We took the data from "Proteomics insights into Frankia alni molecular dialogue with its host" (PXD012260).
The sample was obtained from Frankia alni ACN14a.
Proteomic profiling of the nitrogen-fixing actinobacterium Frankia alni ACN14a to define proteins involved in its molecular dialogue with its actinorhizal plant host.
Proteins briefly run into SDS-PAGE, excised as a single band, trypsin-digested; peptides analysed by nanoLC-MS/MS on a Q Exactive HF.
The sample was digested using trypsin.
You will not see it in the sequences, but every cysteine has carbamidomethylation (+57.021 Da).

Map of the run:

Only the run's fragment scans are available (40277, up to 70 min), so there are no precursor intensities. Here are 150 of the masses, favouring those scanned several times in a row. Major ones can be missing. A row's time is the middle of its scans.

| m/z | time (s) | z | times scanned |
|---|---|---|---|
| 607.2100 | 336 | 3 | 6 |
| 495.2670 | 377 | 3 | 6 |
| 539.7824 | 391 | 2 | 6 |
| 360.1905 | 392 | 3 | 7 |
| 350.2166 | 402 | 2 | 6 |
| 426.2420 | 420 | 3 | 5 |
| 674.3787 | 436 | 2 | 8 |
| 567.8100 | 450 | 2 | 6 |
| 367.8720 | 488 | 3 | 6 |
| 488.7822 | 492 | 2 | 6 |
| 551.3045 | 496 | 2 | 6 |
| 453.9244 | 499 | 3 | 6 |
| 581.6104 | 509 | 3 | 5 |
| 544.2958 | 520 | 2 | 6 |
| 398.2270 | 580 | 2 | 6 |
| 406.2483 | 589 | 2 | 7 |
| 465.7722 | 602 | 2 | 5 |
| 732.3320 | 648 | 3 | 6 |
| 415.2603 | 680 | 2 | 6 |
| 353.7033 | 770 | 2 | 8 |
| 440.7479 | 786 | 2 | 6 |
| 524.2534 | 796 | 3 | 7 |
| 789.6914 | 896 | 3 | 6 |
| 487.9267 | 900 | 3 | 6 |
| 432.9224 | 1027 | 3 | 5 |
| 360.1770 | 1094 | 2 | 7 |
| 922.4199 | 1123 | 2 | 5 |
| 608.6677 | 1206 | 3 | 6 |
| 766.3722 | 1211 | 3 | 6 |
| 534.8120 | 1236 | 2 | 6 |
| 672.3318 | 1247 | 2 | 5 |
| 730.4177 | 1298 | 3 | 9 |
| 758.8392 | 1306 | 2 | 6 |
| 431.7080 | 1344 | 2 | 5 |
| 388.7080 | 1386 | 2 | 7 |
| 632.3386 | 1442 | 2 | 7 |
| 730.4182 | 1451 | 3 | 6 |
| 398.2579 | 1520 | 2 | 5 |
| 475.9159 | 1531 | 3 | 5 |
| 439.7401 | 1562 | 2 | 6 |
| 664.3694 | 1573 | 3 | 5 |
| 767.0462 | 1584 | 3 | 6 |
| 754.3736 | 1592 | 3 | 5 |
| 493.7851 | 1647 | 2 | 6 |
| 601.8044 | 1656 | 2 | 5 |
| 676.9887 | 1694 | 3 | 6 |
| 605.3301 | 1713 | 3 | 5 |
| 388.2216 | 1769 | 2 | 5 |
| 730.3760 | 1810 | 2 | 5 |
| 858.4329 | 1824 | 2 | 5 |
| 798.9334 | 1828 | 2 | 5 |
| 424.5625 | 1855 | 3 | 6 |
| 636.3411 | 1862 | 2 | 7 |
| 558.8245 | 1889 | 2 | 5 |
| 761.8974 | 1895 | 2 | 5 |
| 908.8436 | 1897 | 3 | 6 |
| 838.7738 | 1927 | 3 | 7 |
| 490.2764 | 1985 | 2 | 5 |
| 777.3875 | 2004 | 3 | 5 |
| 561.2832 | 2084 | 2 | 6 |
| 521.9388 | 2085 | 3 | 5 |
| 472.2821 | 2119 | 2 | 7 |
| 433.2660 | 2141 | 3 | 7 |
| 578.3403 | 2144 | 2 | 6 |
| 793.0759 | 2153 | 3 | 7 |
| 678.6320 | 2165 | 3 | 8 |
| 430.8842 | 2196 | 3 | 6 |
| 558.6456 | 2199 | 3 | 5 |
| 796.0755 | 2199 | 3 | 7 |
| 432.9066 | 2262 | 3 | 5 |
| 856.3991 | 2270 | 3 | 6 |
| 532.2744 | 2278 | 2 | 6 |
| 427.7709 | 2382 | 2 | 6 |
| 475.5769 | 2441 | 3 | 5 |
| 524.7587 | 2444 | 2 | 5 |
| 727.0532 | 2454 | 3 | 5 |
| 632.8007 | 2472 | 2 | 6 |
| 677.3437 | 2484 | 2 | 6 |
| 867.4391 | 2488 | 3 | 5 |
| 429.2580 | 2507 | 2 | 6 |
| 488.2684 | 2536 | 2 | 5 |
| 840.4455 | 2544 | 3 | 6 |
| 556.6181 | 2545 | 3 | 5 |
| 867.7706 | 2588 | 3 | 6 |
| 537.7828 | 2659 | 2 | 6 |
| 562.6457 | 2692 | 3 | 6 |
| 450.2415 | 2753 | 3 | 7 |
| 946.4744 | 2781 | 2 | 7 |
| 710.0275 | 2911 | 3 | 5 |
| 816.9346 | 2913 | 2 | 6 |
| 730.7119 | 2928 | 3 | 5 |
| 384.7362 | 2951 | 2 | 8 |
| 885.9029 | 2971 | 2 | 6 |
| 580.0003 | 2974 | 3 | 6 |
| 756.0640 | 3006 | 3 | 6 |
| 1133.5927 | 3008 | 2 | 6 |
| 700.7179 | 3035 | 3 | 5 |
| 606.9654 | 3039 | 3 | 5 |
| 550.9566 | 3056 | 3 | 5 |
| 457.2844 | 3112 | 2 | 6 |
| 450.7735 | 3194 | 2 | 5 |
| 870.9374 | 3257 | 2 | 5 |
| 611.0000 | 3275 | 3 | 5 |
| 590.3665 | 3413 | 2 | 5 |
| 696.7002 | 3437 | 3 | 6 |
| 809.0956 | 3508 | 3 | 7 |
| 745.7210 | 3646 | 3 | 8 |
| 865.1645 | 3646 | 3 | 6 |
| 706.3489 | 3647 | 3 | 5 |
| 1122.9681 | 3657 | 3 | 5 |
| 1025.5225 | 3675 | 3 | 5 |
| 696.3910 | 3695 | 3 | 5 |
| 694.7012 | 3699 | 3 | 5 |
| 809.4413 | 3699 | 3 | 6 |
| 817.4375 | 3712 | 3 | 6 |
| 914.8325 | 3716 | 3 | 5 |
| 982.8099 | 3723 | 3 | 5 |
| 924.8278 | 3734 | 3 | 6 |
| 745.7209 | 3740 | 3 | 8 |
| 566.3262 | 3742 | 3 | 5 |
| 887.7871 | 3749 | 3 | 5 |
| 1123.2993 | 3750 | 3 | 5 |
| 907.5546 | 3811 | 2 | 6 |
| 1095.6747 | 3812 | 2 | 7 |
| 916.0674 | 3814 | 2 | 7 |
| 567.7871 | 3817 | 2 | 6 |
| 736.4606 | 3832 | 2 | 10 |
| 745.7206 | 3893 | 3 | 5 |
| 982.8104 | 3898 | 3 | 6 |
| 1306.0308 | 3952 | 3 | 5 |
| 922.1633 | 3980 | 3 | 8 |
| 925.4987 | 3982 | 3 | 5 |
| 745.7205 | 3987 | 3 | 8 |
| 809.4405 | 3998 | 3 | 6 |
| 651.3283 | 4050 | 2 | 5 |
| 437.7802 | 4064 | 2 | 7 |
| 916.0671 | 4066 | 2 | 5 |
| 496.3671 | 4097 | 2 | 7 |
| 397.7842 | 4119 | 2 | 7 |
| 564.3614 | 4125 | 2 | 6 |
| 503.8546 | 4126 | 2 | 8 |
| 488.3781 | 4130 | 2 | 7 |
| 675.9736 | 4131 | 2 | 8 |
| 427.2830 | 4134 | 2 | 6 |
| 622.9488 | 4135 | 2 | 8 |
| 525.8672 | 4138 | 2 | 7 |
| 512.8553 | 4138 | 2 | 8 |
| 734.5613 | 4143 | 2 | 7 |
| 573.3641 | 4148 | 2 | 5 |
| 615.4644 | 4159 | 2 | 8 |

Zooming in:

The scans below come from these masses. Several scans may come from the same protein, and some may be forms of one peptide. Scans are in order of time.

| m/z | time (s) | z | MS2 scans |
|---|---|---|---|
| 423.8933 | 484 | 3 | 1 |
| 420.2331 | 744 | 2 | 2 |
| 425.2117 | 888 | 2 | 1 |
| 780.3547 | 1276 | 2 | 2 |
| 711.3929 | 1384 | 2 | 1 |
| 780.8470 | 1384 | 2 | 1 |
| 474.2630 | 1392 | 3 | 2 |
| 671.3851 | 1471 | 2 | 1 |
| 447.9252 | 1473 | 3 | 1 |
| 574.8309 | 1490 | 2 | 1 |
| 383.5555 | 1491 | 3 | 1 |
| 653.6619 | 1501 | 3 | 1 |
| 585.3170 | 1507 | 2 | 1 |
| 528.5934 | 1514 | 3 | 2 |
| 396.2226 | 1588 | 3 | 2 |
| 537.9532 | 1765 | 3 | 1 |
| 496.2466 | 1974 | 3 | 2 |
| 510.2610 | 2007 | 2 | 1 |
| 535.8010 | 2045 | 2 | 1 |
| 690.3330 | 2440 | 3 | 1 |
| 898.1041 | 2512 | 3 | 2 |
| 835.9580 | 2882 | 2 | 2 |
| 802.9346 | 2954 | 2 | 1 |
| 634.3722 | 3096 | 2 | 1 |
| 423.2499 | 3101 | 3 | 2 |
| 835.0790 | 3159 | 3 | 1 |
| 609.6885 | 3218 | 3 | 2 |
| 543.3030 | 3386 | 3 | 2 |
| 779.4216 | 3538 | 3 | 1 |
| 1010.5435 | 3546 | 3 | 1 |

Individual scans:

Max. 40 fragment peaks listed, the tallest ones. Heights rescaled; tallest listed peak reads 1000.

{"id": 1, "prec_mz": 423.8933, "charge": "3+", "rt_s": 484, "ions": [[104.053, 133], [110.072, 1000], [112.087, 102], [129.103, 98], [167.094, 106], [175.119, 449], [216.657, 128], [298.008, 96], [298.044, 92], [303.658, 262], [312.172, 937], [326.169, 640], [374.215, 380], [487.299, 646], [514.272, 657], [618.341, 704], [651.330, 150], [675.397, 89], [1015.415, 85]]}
Best match: no reliable match
Seems to contain ions of: RATQGHMIAQR (3+, m/z 423.56): y1 175.12, y3 374.22, y4 487.30, b5 514.27, y5 618.34, b6 651.33

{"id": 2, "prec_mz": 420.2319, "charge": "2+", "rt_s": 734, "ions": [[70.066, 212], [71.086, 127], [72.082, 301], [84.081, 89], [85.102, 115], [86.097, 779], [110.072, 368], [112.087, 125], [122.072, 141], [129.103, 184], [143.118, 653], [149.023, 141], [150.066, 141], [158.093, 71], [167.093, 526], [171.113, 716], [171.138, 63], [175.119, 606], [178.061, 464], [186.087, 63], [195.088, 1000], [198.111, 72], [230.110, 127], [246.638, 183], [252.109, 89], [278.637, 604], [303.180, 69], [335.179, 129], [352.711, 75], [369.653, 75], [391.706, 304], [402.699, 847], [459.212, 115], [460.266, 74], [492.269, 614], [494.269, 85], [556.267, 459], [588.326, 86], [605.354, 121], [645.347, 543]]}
Best match: AVLPHM[+15.9949]R
Reliability: 99%
Interpreted peaks: imm L/I 86.10, b2 171.11, a2 143.12, y4-CH4SO 492.27, y1 175.12, y4++ 278.64, y4 556.27, imm H 110.07, imm V 72.08, imm P 70.07, y4-CH4SO++ 246.64, y5++ 335.18, imm R-NH3 112.09, y5-CH4SO 605.35, y3 459.21, y1-NH3 158.09, y5-CH4SO++ 303.18
Probable second peptide in the scan: GHGQWVR (2+, m/z 420.22): b2 195.09, b3 252.11, y3 460.27, y4 588.33, y5 645.35

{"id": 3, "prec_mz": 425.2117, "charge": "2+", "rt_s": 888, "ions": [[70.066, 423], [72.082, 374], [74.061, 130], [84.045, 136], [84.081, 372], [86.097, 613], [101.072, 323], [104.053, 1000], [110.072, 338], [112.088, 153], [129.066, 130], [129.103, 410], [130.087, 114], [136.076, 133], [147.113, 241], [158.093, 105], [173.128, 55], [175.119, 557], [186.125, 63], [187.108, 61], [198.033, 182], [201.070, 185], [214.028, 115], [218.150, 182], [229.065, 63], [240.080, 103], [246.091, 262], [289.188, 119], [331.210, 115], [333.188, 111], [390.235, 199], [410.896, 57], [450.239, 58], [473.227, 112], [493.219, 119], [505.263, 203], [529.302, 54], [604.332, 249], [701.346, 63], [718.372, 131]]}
Best match: MNVDTAAK
Reliability: 99%
Interpreted peaks: imm M 104.05, y1-H2O 129.10, imm V 72.08, imm K-NH3 84.08, b2 246.09, y6 604.33, y1 147.11, y5 505.26, y4 390.24, y2 218.15, y7 718.37, imm T 74.06, y3 289.19, y1-NH3 130.09, b2-NH3 229.07, y7-NH3 701.35, y4-NH3++ 187.11

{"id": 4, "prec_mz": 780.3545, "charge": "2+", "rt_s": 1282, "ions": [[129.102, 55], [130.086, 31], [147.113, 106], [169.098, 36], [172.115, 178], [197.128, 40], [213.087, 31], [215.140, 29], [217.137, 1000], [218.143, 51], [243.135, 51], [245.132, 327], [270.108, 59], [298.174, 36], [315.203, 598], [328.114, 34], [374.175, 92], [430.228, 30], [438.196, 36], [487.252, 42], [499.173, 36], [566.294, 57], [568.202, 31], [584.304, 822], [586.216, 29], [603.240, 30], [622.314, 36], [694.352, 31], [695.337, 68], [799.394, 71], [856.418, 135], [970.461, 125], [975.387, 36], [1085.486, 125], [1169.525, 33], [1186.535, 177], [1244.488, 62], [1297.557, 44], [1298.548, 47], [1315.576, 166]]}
Best match: MIETDNGSQPGDPAK
Reliability: 99%
Interpreted peaks: a2 217.14, y6 584.30, y3 315.20, b2 245.13, y12 1186.54, y13 1315.58, y9 856.42, y10 970.46, y11 1085.49, y1 147.11, b3 374.18, y8 799.39, y7-NH3 695.34, int. PGD 270.11, y6-H2O 566.29, y1-H2O 129.10, int. IE 243.14, y13-NH3 1298.55, y13-H2O 1297.56, y5 487.25, y3-NH3 298.17, int. PGDPA 438.20, int. PA 169.10, y1-NH3 130.09, y7-H2O 694.35, int. DP 213.09, y4 430.23, int. IE-CO 215.14

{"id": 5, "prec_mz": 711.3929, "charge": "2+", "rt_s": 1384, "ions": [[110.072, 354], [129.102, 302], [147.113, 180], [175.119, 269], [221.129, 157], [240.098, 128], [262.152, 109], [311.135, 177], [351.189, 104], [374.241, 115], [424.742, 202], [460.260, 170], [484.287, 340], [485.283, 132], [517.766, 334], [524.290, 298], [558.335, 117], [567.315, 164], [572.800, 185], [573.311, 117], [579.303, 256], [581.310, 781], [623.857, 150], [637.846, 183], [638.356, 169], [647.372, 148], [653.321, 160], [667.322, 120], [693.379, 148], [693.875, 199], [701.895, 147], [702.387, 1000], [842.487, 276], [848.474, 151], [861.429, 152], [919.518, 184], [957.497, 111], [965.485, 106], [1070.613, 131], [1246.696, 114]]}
Best match: HGRIDVLVNNAGR via the M+1 peak
Reliability: 75%
Runners-up: something else (prob. 25%)
Interpreted peaks: precursor-NH3++ 702.39, imm H 110.07, int. RIDV 484.29, y8 842.49, y1 175.12, b5 579.30, precursor-H2O++ 701.90, y10 1070.61, y9 957.50, b3 351.19

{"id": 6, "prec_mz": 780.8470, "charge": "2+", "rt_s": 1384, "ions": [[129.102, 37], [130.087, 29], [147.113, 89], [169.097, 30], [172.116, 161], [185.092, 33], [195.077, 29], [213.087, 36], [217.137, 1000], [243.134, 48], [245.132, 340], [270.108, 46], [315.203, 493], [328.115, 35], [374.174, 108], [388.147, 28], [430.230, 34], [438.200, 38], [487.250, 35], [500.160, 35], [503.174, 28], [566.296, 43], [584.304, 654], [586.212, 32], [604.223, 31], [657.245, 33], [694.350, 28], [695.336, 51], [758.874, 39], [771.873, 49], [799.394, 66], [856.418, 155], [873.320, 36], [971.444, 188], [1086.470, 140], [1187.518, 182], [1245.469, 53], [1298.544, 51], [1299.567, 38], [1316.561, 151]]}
Against scan 4, this peptide measures about 0.98 Da heavier. The peaks in common include scan 4's b3, y1, y3, y4, y5, y6, y8 and y9. Moved by the same mass: that scan's y10 to 971.44, y11 to 1086.47, y12 to 1187.52, y13 to 1316.56.
Best match: MIETDN[+0.9840]GSQPGDPAK
Reliability: 99%
Interpreted peaks: a2 217.14, y6 584.30, y3 315.20, b2 245.13, y10 971.44, y12 1187.52, y9 856.42, y13 1316.56, y11 1086.47, b3 374.17, y1 147.11, y8 799.39, y7-NH3 695.34, y13-H2O 1298.54, int. IE 243.13, int. PGD 270.11, y6-H2O 566.30, int. PGDPA 438.20, y1-H2O 129.10, int. DP 213.09, y5 487.25, y4 430.23, int. DP-CO 185.09, int. PA 169.10, y1-NH3 130.09, y7-H2O 694.35, int. N[+0.9840]GSQ 388.15

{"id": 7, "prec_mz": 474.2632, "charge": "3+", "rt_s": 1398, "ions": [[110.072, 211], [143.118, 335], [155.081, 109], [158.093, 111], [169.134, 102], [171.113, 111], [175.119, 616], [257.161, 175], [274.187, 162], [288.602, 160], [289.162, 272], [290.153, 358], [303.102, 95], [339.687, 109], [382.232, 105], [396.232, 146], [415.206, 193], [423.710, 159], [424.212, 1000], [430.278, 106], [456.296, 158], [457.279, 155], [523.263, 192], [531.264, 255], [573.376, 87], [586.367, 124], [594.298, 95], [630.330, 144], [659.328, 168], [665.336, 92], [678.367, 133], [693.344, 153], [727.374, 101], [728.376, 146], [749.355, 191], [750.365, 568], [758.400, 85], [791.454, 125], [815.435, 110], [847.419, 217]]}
Best match: HGRIDVLVNNAGR
Reliability: 90%
Interpreted peaks: y1 175.12, b5++ 290.15, y5 531.26, imm H 110.07, b7++ 396.23, y6 630.33, b6 678.37, b7 791.45, y1-NH3 158.09, b6++ 339.69
Probable second peptide in the scan: TRVCAAVAAGAYGR (3+, m/z 474.91): y5 523.26, y6 594.30, b6 659.33, y7 665.34, b7 758.40

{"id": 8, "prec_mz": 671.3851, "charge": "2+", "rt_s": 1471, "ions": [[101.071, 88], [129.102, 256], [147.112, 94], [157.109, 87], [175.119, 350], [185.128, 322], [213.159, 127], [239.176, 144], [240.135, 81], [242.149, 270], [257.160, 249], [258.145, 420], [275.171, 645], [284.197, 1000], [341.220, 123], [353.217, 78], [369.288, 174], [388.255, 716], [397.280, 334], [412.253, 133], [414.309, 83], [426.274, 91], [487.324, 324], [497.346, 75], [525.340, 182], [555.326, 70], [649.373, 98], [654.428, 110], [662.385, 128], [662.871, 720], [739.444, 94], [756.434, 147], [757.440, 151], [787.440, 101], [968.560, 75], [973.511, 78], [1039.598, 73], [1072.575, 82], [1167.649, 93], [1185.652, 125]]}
Best match: RLVGEALTQAQR
Reliability: 99%
Interpreted peaks: precursor-NH3++ 662.87, y1 175.12, precursor-H2O++ 662.39, y11 1185.65, y7 787.44, b7 739.44, b11 1167.65, b4 426.27, imm Q 101.07, y1-H2O 157.11, y10 1072.58, y9 973.51, b9 968.56, b10 1039.60, b5 555.33

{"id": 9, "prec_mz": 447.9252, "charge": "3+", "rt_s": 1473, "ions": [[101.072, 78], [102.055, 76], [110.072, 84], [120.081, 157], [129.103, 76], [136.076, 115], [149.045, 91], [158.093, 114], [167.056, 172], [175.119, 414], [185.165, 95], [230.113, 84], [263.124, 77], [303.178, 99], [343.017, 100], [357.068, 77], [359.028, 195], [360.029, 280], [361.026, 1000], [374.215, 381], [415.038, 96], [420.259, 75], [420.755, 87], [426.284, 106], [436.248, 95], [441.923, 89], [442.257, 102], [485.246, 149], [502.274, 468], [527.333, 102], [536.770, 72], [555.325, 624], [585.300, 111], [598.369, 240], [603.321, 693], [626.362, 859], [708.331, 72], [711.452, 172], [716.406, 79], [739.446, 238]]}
The same neutral mass as scan 8, at another charge and at about the same time. Shared peaks include that scan's b4, b5, b7 and y1.
Best match: RLVGEALTQAQR
Reliability: 99%
Interpreted peaks: b6 626.36, y5 603.32, b5 555.33, y4 502.27, y1 175.12, y3 374.22, a6 598.37, b7 739.45, a7 711.45, y4-NH3 485.25, y1-NH3 158.09, b4 426.28, a5 527.33, precursor-H2O+++ iso1 442.26, y2 303.18, precursor-H2O+++ 441.92, b8++ 420.76, int. TQ 230.11, y6 716.41, imm Q 101.07, imm E 102.06

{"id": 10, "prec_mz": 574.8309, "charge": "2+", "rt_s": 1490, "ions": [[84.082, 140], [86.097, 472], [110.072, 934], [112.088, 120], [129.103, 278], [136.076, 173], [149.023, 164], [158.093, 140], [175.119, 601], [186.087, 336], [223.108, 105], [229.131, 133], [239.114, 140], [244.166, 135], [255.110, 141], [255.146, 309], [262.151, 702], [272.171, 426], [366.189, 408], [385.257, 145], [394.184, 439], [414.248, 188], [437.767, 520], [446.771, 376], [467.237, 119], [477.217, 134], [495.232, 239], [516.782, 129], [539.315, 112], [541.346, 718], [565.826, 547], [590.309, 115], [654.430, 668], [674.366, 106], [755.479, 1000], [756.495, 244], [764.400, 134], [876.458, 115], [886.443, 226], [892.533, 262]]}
Best match: AGGAHTIGVIPR
Reliability: 99%
Interpreted peaks: y7 755.48, imm H 110.07, y5 541.35, y6 654.43, y1 175.12, precursor-H2O++ 565.83, y8-H2O++ 437.77, imm L/I 86.10, b5 394.18, y2 272.17, a5 366.19, y8++ 446.77, b3 186.09, y2-NH3 255.15, y8 892.53, b6 495.23, y3 385.26, b4-H2O 239.11, a3 158.09, b9 764.40, b6-H2O 477.22, imm R-NH3 112.09, a6 467.24, b7-H2O 590.31, y11++ 539.32

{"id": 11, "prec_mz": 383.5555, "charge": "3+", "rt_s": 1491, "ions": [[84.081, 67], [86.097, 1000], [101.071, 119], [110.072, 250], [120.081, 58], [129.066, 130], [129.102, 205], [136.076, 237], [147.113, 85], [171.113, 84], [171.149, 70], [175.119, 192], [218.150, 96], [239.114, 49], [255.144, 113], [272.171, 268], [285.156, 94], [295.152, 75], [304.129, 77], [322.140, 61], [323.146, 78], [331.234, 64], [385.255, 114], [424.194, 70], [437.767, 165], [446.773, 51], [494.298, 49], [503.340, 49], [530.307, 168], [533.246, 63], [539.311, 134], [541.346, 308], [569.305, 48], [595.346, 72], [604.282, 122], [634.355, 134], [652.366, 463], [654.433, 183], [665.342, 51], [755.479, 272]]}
The same neutral mass as scan 10, in a different charge state and at about the same time. Recurring here: scan 10's y1, y2, y3, y5, y6, y7, y8++ and y11++.
Best match: AGGAHTIGVIPR
Reliability: 99%
Interpreted peaks: imm L/I 86.10, y5 541.35, y7 755.48, y2 272.17, imm H 110.07, y1 175.12, y6 654.43, y11-H2O++ 530.31, y8-H2O++ 437.77, y11++ 539.31, b2 129.07, a2 101.07, y3 385.26, y2-NH3 255.14, int. GGAH 323.15, y8++ 446.77, b8 665.34, b4-H2O 239.11
Probable second peptide in the scan: IGTYLAK (2+, m/z 383.23): y1 147.11, b2 171.11, y2 218.15, y3 331.23, y4 494.30, y5 595.35, y6 652.37

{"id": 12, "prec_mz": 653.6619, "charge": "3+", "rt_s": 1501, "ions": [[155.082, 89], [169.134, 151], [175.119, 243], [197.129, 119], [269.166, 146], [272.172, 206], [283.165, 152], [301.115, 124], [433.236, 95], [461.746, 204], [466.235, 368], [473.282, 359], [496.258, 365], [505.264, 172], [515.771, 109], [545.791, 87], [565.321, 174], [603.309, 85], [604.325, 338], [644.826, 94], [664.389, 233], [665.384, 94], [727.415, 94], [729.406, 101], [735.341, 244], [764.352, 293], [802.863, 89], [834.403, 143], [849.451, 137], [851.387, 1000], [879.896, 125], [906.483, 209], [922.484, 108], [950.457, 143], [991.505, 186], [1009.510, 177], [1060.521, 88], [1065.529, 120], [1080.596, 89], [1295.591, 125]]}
Best match: RGHTLVSGGGSVSCMGAVAR
Reliability: 99%
Interpreted peaks: y8 851.39, b11-H2O++ 496.26, y5 473.28, y6 604.33, y7 764.35, b15-NH3++ 735.34, y1 175.12, b6 664.39, b10++ 461.75, b11-H2O 991.51, b11 1009.51, b5 565.32, b11++ 505.26, b5++ 283.17, y9 950.46, y14 1295.59, b10 922.48, b9++ 433.24, b12-H2O++ 545.79

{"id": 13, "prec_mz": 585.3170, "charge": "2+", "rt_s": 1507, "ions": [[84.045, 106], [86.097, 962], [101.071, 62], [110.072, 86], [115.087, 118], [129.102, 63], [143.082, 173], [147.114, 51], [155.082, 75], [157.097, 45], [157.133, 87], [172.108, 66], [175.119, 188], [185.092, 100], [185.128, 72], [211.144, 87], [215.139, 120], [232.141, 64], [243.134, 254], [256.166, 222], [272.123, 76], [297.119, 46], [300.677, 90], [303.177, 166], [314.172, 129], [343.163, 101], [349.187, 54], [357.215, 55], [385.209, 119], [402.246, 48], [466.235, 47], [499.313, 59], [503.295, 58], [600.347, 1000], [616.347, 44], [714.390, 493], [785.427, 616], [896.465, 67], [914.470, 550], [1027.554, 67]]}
Best match: AAIEANPTVAGR
Reliability: 99%
Interpreted peaks: y6 600.35, imm L/I 86.10, y8 785.43, y9 914.47, y7 714.39, int. IE 243.13, b3 256.17, y1 175.12, b2 143.08, y3 303.18, int. AIE 314.17, int. IE-CO 215.14, b4 385.21, a2 115.09, imm E-H2O 84.05, y6++ 300.68, int. AI-CO 157.13, int. AI 185.13, y9-H2O 896.47, y10 1027.55, y2 232.14, y5 503.30, a4 357.22, y7-NH3++ 349.19, y4 402.25

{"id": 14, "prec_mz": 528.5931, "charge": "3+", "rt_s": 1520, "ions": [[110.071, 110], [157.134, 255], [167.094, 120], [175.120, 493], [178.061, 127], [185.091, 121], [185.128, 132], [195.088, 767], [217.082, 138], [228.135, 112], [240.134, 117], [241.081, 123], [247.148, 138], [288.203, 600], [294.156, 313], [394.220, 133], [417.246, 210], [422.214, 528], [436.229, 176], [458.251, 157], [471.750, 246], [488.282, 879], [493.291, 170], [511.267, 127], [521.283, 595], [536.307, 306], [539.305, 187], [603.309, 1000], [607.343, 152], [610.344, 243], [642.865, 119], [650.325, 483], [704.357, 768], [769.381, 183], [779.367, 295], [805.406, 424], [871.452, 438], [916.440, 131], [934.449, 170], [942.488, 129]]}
Best match: GHVGAVEETTDAELR
Reliability: 99%
Interpreted peaks: y5 603.31, y4 488.28, y6 704.36, b2 195.09, y2 288.20, b6 521.28, b5 422.21, y1 175.12, b7 650.33, y7 805.41, b3 294.16, b8 779.37, y3 417.25, y8 934.45, a6 493.29, int. TD 217.08, a5 394.22, y8-H2O 916.44, a2 167.09, int. VGA 228.14, imm H 110.07

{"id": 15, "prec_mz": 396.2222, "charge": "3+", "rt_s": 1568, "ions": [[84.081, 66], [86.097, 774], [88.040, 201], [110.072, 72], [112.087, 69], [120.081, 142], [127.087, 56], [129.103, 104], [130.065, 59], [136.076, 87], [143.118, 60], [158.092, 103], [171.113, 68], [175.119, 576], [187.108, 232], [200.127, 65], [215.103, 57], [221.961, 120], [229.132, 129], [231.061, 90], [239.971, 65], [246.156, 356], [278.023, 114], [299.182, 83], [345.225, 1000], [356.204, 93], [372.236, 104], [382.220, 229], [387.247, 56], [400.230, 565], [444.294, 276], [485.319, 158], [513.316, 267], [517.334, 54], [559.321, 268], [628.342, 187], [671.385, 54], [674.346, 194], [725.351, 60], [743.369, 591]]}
Best match: RAATLDDVVAR
Reliability: 99%
Interpreted peaks: y3 345.23, imm L/I 86.10, b7 743.37, y1 175.12, b4 400.23, y2 246.16, y4 444.29, y5 559.32, b5 513.32, int. DV-CO 187.11, b4-H2O 382.22, imm D 88.04, y6 674.35, b6 628.34, a5 485.32, y2-NH3 229.13, a4 372.24, y1-NH3 158.09, int. DD 231.06, b3 299.18, imm R-NH3 112.09, int. VA 171.11, int. VA-CO 143.12, int. DV 215.10

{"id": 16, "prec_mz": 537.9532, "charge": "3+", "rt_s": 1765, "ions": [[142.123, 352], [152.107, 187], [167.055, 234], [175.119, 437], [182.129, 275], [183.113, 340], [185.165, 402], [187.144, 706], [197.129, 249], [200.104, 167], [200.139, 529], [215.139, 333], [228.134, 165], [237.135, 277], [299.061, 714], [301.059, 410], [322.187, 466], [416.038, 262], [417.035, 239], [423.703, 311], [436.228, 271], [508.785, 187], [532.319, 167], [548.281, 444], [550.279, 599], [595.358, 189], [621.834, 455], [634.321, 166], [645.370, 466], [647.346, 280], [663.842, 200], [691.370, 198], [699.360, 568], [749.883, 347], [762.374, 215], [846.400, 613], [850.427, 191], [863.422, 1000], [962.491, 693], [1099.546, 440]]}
Best match: LTAGAVHVTDVTNASR
Reliability: 99%
Interpreted peaks: y8 863.42, a2 187.14, y9 962.49, y8-NH3 846.40, y10++ 550.28, y14++ 699.36, y5 548.28, y10 1099.55, y1 175.12, y15++ 749.88, b2 215.14, y8-NH3++ 423.70, y6 647.35, int. VH 237.14, b2-H2O 197.13, y7 762.37, y13++ 663.84, int. AGA 200.10, int. GAV 228.13

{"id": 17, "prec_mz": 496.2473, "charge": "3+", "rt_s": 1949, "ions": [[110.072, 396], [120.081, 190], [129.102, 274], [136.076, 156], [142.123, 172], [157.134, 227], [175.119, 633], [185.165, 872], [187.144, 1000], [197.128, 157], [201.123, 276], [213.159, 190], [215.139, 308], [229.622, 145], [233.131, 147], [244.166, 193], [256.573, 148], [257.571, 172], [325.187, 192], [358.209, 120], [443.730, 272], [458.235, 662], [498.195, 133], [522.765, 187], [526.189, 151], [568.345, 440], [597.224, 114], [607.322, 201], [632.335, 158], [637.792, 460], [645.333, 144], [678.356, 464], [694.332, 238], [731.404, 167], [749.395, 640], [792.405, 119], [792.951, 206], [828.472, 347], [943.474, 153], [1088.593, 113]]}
Best match: VLDDTGHAAFAVDR
Reliability: 99%
Interpreted peaks: a2 185.17, y7 749.40, y1 175.12, y6 678.36, y12++ 637.79, imm H 110.07, y8++ 443.73, y13++ 694.33, y5 607.32, imm F 120.08, b2 213.16, y10++ 522.77, y9 943.47

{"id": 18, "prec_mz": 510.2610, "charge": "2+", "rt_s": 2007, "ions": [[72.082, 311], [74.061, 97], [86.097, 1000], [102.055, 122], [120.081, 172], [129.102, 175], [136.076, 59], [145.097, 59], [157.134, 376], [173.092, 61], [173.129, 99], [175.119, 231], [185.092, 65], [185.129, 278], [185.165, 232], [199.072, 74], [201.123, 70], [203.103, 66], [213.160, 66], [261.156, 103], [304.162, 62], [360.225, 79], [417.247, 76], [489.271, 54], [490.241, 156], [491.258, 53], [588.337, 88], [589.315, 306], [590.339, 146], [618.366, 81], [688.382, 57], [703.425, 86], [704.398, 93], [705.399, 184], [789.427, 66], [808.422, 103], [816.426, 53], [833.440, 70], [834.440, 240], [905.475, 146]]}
Best match: ETTVVWER
Reliability: 99%
Interpreted peaks: imm V 72.08, y4 589.32, y1 175.12, y3 490.24, a1 102.06, imm T 74.06, y6 789.43, a2 203.10, y2 304.16, y5 688.38
Probable second peptide in the scan: ESVIVEVGGK (2+, m/z 508.79): y3 261.16, y4 360.23, y5 489.27, y6 588.34

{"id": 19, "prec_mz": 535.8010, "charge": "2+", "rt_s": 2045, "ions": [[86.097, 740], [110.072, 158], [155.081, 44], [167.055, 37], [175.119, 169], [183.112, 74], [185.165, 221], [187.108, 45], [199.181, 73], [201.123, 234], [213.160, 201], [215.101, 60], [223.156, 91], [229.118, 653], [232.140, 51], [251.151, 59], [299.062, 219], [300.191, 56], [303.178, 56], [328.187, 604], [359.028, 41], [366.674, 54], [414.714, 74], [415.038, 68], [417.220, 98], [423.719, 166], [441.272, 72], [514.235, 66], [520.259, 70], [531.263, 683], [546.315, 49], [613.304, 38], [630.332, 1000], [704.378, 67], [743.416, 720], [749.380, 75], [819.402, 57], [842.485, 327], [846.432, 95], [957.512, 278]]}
Against scan 7, this peptide measures about 350.18 Da lighter. Shared peaks include that scan's y1, y5 and y6. Moved by the same mass: scan 7's b6 to 328.19 (b3 here), b7 to 441.27 (b4 here).
Best match: IDVLVNNAGR
Reliability: 99%
Interpreted peaks: y6 630.33, imm L/I 86.10, y7 743.42, y5 531.26, b2 229.12, b3 328.19, y8 842.49, y9 957.51, a2 201.12, int. VL-CO 185.17, int. VL 213.16, y1 175.12, y4 417.22, b4 441.27, y5-NH3 514.24, int. DV 215.10, y3 303.18, a3 300.19, y2 232.14, int. DV-CO 187.11, y6-NH3 613.30

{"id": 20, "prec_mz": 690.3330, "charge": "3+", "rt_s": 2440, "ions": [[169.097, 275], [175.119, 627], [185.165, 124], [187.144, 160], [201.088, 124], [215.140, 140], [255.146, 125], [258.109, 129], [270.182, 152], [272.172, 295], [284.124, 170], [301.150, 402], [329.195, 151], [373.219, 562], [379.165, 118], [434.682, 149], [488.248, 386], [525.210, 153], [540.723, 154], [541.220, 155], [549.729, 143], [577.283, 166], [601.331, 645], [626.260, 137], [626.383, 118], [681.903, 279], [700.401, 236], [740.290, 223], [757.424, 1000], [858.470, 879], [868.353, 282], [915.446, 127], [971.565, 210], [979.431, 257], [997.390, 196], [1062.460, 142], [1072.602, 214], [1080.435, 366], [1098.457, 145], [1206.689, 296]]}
Best match: DNSHATNQETLTGVLDTPR
Reliability: 99%
Interpreted peaks: y7 757.42, y8 858.47, y5 601.33, y1 175.12, y3 373.22, y4 488.25, b10-H2O 1080.44, y2 272.17, b8 868.35, y6 700.40, b7 740.29, y10 1072.60, y9 971.57, b9 997.39, int. TL-CO 187.14, b10-NH3++ 541.22, b10-H2O++ 540.72, b5 525.21, int. GVL 270.18, b8++ 434.68, b10 1098.46, b10++ 549.73, int. TL 215.14, b6 626.26, int. QE 258.11, y2-NH3 255.15

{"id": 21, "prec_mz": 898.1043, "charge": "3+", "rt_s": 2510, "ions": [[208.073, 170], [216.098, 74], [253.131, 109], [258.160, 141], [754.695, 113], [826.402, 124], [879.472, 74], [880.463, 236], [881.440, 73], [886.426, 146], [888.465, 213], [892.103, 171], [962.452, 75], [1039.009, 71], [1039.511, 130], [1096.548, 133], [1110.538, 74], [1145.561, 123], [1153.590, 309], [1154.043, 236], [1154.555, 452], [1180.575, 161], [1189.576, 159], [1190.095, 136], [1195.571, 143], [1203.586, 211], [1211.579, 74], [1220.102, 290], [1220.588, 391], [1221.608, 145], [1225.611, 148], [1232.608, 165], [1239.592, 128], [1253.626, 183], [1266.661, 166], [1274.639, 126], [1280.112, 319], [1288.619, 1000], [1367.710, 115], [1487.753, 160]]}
Best match: unassigned

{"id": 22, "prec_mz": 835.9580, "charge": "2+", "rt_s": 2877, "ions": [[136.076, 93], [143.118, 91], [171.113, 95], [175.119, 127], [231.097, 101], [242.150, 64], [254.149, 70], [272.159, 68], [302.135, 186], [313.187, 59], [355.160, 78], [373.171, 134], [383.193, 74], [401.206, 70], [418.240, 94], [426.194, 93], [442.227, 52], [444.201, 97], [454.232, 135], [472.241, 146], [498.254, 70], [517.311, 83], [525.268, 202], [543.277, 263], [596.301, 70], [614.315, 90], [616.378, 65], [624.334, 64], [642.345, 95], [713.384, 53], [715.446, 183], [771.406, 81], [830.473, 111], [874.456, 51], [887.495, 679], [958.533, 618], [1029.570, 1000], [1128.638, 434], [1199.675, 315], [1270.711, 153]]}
Best match: AVTEAAVAAGDVVVATAR
Reliability: 99%
Interpreted peaks: y11 1029.57, y9 887.50, y10 958.53, y12 1128.64, y13 1199.68, b6 543.28, b6-H2O 525.27, int. TEA 302.14, y7 715.45, y14 1270.71, b5 472.24, b5-H2O 454.23, int. TEAA 373.17, y1 175.12, y8 830.47, int. TE 231.10, b2 171.11, b7 642.35, y4 418.24, a2 143.12, y5 517.31, b4-H2O 383.19, b4 401.21, b3-H2O 254.15, b3 272.16, y6 616.38, b7-H2O 624.33, int. AAV 242.15, int. AAVA 313.19, b8 713.38

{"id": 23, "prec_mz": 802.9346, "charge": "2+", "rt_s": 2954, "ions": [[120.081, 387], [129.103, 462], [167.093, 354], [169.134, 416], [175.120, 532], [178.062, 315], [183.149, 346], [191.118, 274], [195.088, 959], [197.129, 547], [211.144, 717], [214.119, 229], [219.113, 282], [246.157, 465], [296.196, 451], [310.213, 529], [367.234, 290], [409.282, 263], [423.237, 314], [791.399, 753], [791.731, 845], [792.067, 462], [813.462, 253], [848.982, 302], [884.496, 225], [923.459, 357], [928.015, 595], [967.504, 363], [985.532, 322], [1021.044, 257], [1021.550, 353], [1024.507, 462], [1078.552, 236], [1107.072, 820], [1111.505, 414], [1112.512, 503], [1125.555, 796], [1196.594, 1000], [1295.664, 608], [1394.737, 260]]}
Best match: LPVVATTSQVADFTR
Reliability: 99%
Interpreted peaks: y11 1196.59, y10 1125.56, b2 211.14, y12 1295.66, y1 175.12, b3 310.21, y9 1024.51, int. PVV 296.20, imm F 120.08, y8 923.46, a2 183.15, y3 423.24, int. PVVA 367.23, b4 409.28, y13 1394.74

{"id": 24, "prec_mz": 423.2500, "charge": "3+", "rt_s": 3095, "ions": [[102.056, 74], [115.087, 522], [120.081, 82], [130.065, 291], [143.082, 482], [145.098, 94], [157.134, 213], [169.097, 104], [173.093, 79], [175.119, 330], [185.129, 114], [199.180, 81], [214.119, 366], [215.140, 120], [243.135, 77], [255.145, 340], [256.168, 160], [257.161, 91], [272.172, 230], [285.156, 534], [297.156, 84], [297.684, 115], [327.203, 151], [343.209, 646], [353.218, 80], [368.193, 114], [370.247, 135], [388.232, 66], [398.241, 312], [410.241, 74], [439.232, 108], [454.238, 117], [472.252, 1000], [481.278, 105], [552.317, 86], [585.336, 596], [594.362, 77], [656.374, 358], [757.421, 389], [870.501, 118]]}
Best match: AAAAIITALEAPR
Reliability: 99%
Interpreted peaks: y4 472.25, y3 343.21, y5 585.34, b4 285.16, a2 115.09, b2 143.08, y7 757.42, b3 214.12, y6 656.37, y2-NH3 255.15, y1 175.12, b5 398.24, y2 272.17, int. AI-CO 157.13, int. AAI 256.17, int. AAAI 327.20, a5 370.25, int. IT 215.14, y8 870.50, y4-H2O 454.24, int. AI 185.13, int. AP 169.10, int. TA-CO 145.10, a4 257.16, int. TA 173.09, int. LE 243.14, b7-H2O 594.36, imm E 102.06

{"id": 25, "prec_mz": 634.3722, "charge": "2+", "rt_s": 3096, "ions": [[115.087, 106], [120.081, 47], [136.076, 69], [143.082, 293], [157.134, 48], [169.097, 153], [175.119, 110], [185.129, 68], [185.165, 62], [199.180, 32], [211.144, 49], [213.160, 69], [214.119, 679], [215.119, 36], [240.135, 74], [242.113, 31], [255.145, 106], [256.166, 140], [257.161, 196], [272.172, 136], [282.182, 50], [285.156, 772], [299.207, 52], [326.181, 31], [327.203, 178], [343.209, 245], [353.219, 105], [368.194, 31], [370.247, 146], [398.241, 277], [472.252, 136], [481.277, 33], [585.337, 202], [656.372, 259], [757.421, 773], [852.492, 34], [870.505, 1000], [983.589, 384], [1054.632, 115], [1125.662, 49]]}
Same neutral mass as scan 24, in a different charge state and at about the same time. Recurring here: scan 24's y1, y2, y3, y4, y5, y6, y7 and y8.
Best match: AAAAIITALEAPR
Reliability: 99%
Interpreted peaks: y8 870.51, y7 757.42, b4 285.16, b3 214.12, y9 983.59, b2 143.08, b5 398.24, y6 656.37, y3 343.21, y5 585.34, a4 257.16, int. AAAI 327.20, int. AP 169.10, a5 370.25, int. AAI 256.17, y4 472.25, y2 272.17, y10 1054.63, y1 175.12, y2-NH3 255.15, a2 115.09, int. AI 185.13, y11 1125.66, int. AI-CO 157.13, y8-H2O 852.49, y3-NH3 326.18

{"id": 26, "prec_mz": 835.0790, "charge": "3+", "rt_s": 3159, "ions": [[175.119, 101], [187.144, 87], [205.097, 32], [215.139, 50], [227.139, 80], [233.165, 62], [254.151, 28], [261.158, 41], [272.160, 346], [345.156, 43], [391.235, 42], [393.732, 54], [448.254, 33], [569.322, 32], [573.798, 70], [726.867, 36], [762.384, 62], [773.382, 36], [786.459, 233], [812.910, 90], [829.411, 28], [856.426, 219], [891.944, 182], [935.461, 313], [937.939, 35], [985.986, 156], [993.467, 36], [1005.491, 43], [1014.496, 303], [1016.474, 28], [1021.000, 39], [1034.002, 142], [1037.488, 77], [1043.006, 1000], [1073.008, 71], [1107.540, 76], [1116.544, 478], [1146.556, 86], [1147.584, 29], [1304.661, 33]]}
Best match: TGLFGGTSASTAMSVYADTVGPTRR
Reliability: 99%
Interpreted peaks: y21++ 1043.01, y22++ 1116.54, b3 272.16, y18++ 935.46, y20++ 1014.50, y7 786.46, y16++ 856.43, y17++ 891.94, y19++ 985.99, y21-H2O++ 1034.00, y1 175.12, y15++ 812.91, y22-H2O++ 1107.54, int. LF-CO 233.17, y14++ 762.38, y7++ 393.73, y20-H2O++ 1005.49, int. LF 261.16, y13++ 726.87, y12-NH3 1304.66, y5-NH3 569.32, int. FG 205.10, precursor-NH3+++ 829.41, b3-H2O 254.15

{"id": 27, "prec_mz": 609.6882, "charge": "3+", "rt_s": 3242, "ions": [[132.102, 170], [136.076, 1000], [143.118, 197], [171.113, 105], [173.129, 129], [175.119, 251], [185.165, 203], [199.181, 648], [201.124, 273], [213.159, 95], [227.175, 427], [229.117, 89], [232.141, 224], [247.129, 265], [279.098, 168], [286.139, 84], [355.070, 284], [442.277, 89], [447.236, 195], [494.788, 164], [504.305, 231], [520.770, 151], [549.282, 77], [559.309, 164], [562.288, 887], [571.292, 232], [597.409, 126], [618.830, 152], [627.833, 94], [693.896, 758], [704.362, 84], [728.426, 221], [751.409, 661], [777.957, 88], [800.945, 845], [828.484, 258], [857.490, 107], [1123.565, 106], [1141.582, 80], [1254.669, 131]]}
Best match: LLVDGLVESGFVRPVAR
Reliability: 99%
Interpreted peaks: y15++ 800.95, y13++ 693.90, y14++ 751.41, a2 199.18, b2 227.18, y1 175.12, y9++ 494.79, y10++ 559.31, y16++ 857.49, y4 442.28, int. DGL 286.14

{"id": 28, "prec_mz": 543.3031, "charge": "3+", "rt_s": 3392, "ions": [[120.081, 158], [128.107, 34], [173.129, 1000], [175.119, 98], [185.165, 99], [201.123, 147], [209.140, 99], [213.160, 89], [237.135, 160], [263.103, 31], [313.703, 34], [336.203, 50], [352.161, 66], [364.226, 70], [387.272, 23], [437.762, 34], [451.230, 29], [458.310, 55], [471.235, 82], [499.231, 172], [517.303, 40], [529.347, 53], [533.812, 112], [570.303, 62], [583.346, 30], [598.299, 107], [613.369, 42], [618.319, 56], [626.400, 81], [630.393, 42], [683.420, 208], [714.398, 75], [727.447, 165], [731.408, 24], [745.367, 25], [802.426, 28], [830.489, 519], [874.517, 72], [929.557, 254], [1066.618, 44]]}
Best match: SLFDVHVFGPAALVR
Reliability: 99%
Interpreted peaks: a2 173.13, y8 830.49, y9 929.56, y7 683.42, int. FDVH 499.23, int. VH 237.14, imm F 120.08, b2 201.12, y10++ 533.81, int. LV-CO 185.17, int. VH-CO 209.14, y1 175.12, int. LV 213.16, y6 626.40, y13++ 714.40, int. DVH 352.16, y4 458.31, y5 529.35, int. VHV 336.20, y10 1066.62, y6++ 313.70, int. FD 263.10, y11++ 583.35, int. DVHV 451.23, y3 387.27

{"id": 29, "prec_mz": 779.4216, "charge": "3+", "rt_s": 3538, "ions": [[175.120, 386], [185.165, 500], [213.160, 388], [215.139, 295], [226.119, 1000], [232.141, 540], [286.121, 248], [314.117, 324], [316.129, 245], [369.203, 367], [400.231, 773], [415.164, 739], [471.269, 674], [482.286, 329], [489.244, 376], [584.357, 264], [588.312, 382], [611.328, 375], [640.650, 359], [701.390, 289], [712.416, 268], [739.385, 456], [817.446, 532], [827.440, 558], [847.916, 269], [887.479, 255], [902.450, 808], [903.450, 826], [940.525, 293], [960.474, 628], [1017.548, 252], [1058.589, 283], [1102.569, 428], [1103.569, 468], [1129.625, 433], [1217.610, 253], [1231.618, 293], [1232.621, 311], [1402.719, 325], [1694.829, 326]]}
Best match: VIATVGAVETPTAWLDQLAPAGR
Reliability: 90%
Interpreted peaks: int. PAG 226.12, y4 400.23, y5 471.27, y8 827.44, y2 232.14, a2 185.17, b2 213.16, y1 175.12, y9 940.53, y7 712.42, y6 584.36

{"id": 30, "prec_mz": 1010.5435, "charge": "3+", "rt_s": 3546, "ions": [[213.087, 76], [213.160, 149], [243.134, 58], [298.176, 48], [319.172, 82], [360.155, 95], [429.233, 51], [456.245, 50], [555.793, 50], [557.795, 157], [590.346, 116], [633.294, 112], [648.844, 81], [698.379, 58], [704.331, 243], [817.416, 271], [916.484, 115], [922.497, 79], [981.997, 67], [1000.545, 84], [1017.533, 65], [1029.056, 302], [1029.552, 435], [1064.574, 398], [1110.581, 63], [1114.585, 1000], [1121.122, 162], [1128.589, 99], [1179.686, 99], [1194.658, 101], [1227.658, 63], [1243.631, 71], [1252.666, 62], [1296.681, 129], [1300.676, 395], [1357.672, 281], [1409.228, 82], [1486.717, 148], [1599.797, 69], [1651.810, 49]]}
Best match: unassigned

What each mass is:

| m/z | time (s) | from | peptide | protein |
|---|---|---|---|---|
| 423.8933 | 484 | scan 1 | no label | - |
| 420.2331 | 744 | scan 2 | AVLPHM[+15.9949]R | Short-chain oxidoreductase (Q0RHF9) |
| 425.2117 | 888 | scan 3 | MNVDTAAK | pcm |
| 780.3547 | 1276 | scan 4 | MIETDNGSQPGDPAK | Short-chain oxidoreductase (Q0RHF9) |
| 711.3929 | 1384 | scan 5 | HGRIDVLVNNAGR via the M+1 peak (uncertain) | Short-chain oxidoreductase (Q0RHF9), if the peptide is right |
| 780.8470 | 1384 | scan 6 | MIETDN[+0.9840]GSQPGDPAK | Short-chain oxidoreductase (Q0RHF9) |
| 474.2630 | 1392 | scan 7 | HGRIDVLVNNAGR | Short-chain oxidoreductase (Q0RHF9) |
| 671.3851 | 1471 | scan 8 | RLVGEALTQAQR | Ferritin-like domain-containing protein (Q0RCZ3) |
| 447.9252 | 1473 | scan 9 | RLVGEALTQAQR | Ferritin-like domain-containing protein (Q0RCZ3) |
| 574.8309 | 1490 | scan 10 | AGGAHTIGVIPR | Cytokinin riboside 5'-monophosphate phosphoribohydrolase (Q0RCV1) |
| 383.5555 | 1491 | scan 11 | AGGAHTIGVIPR | Cytokinin riboside 5'-monophosphate phosphoribohydrolase (Q0RCV1) |
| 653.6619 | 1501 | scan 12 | RGHTLVSGGGSVSCMGAVAR | Cytokinin riboside 5'-monophosphate phosphoribohydrolase (Q0RCV1) |
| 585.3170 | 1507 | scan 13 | AAIEANPTVAGR | Ferritin-like domain-containing protein (Q0RCZ3) |
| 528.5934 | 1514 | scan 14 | GHVGAVEETTDAELR | Short-chain oxidoreductase (Q0RHF9) |
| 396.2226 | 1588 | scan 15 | RAATLDDVVAR | Short-chain oxidoreductase (Q0RHF9) |
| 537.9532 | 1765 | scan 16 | LTAGAVHVTDVTNASR | glpK |
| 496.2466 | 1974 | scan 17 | VLDDTGHAAFAVDR | Ferritin-like domain-containing protein (Q0RCZ3) |
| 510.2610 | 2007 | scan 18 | ETTVVWER | glpK |
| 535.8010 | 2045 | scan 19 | IDVLVNNAGR | Short-chain oxidoreductase (Q0RHF9) |
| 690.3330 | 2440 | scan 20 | DNSHATNQETLTGVLDTPR | pcm |
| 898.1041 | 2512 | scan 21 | no label | - |
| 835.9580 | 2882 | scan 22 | AVTEAAVAAGDVVVATAR | Short-chain oxidoreductase (Q0RHF9) |
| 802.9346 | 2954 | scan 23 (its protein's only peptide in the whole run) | LPVVATTSQVADFTR | Manganese ABC transporter (Q0RUA1) (rests on one peptide) |
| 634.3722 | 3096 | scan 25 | AAAAIITALEAPR | Short-chain oxidoreductase (Q0RHF9) |
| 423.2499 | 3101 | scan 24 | AAAAIITALEAPR | Short-chain oxidoreductase (Q0RHF9) |
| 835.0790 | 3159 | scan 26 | TGLFGGTSASTAMSVYADTVGPTRR | Short-chain oxidoreductase (Q0RHF9) |
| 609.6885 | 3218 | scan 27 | LLVDGLVESGFVRPVAR | Cytokinin riboside 5'-monophosphate phosphoribohydrolase (Q0RCV1) |
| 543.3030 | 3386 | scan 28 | SLFDVHVFGPAALVR | Short-chain oxidoreductase (Q0RHF9) |
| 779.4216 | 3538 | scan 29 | VIATVGAVETPTAWLDQLAPAGR | pcm |
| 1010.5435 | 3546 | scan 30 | no label | - |

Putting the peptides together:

- Scans 2, 4, 6, 7, 14, 15, 19, 22, 24, 25, 26 and 28: 10 peptides of Short-chain oxidoreductase (FRAAL4427, Q0RHF9). These scans cover residues 11-39, 68-117 and 177-229 of its 269 residues. Scan 5 may belong here too.
- Scans 3, 20 and 29: 3 peptides of Protein-L-isoaspartate O-methyltransferase (pcm, Q0RMA8). These scans cover residues 166-188, 251-269 and 302-309 of its 416 residues.
- Scans 8, 9, 13 and 17: 3 peptides of Ferritin-like domain-containing protein (FRAAL6057, Q0RCZ3). These scans cover residues 142-155, 158-169 and 176-187 of its 230 residues.
- Scans 10, 11, 12 and 27: 3 peptides of Cytokinin riboside 5'-monophosphate phosphoribohydrolase (FRAAL6099, Q0RCV1). These scans cover residues 31-50, 54-65 and 143-159 of its 211 residues.
- Scans 16 and 18: 2 peptides of Glycerol kinase (glpK, Q0RH26). These scans cover residues 88-95 and 177-192 of its 520 residues.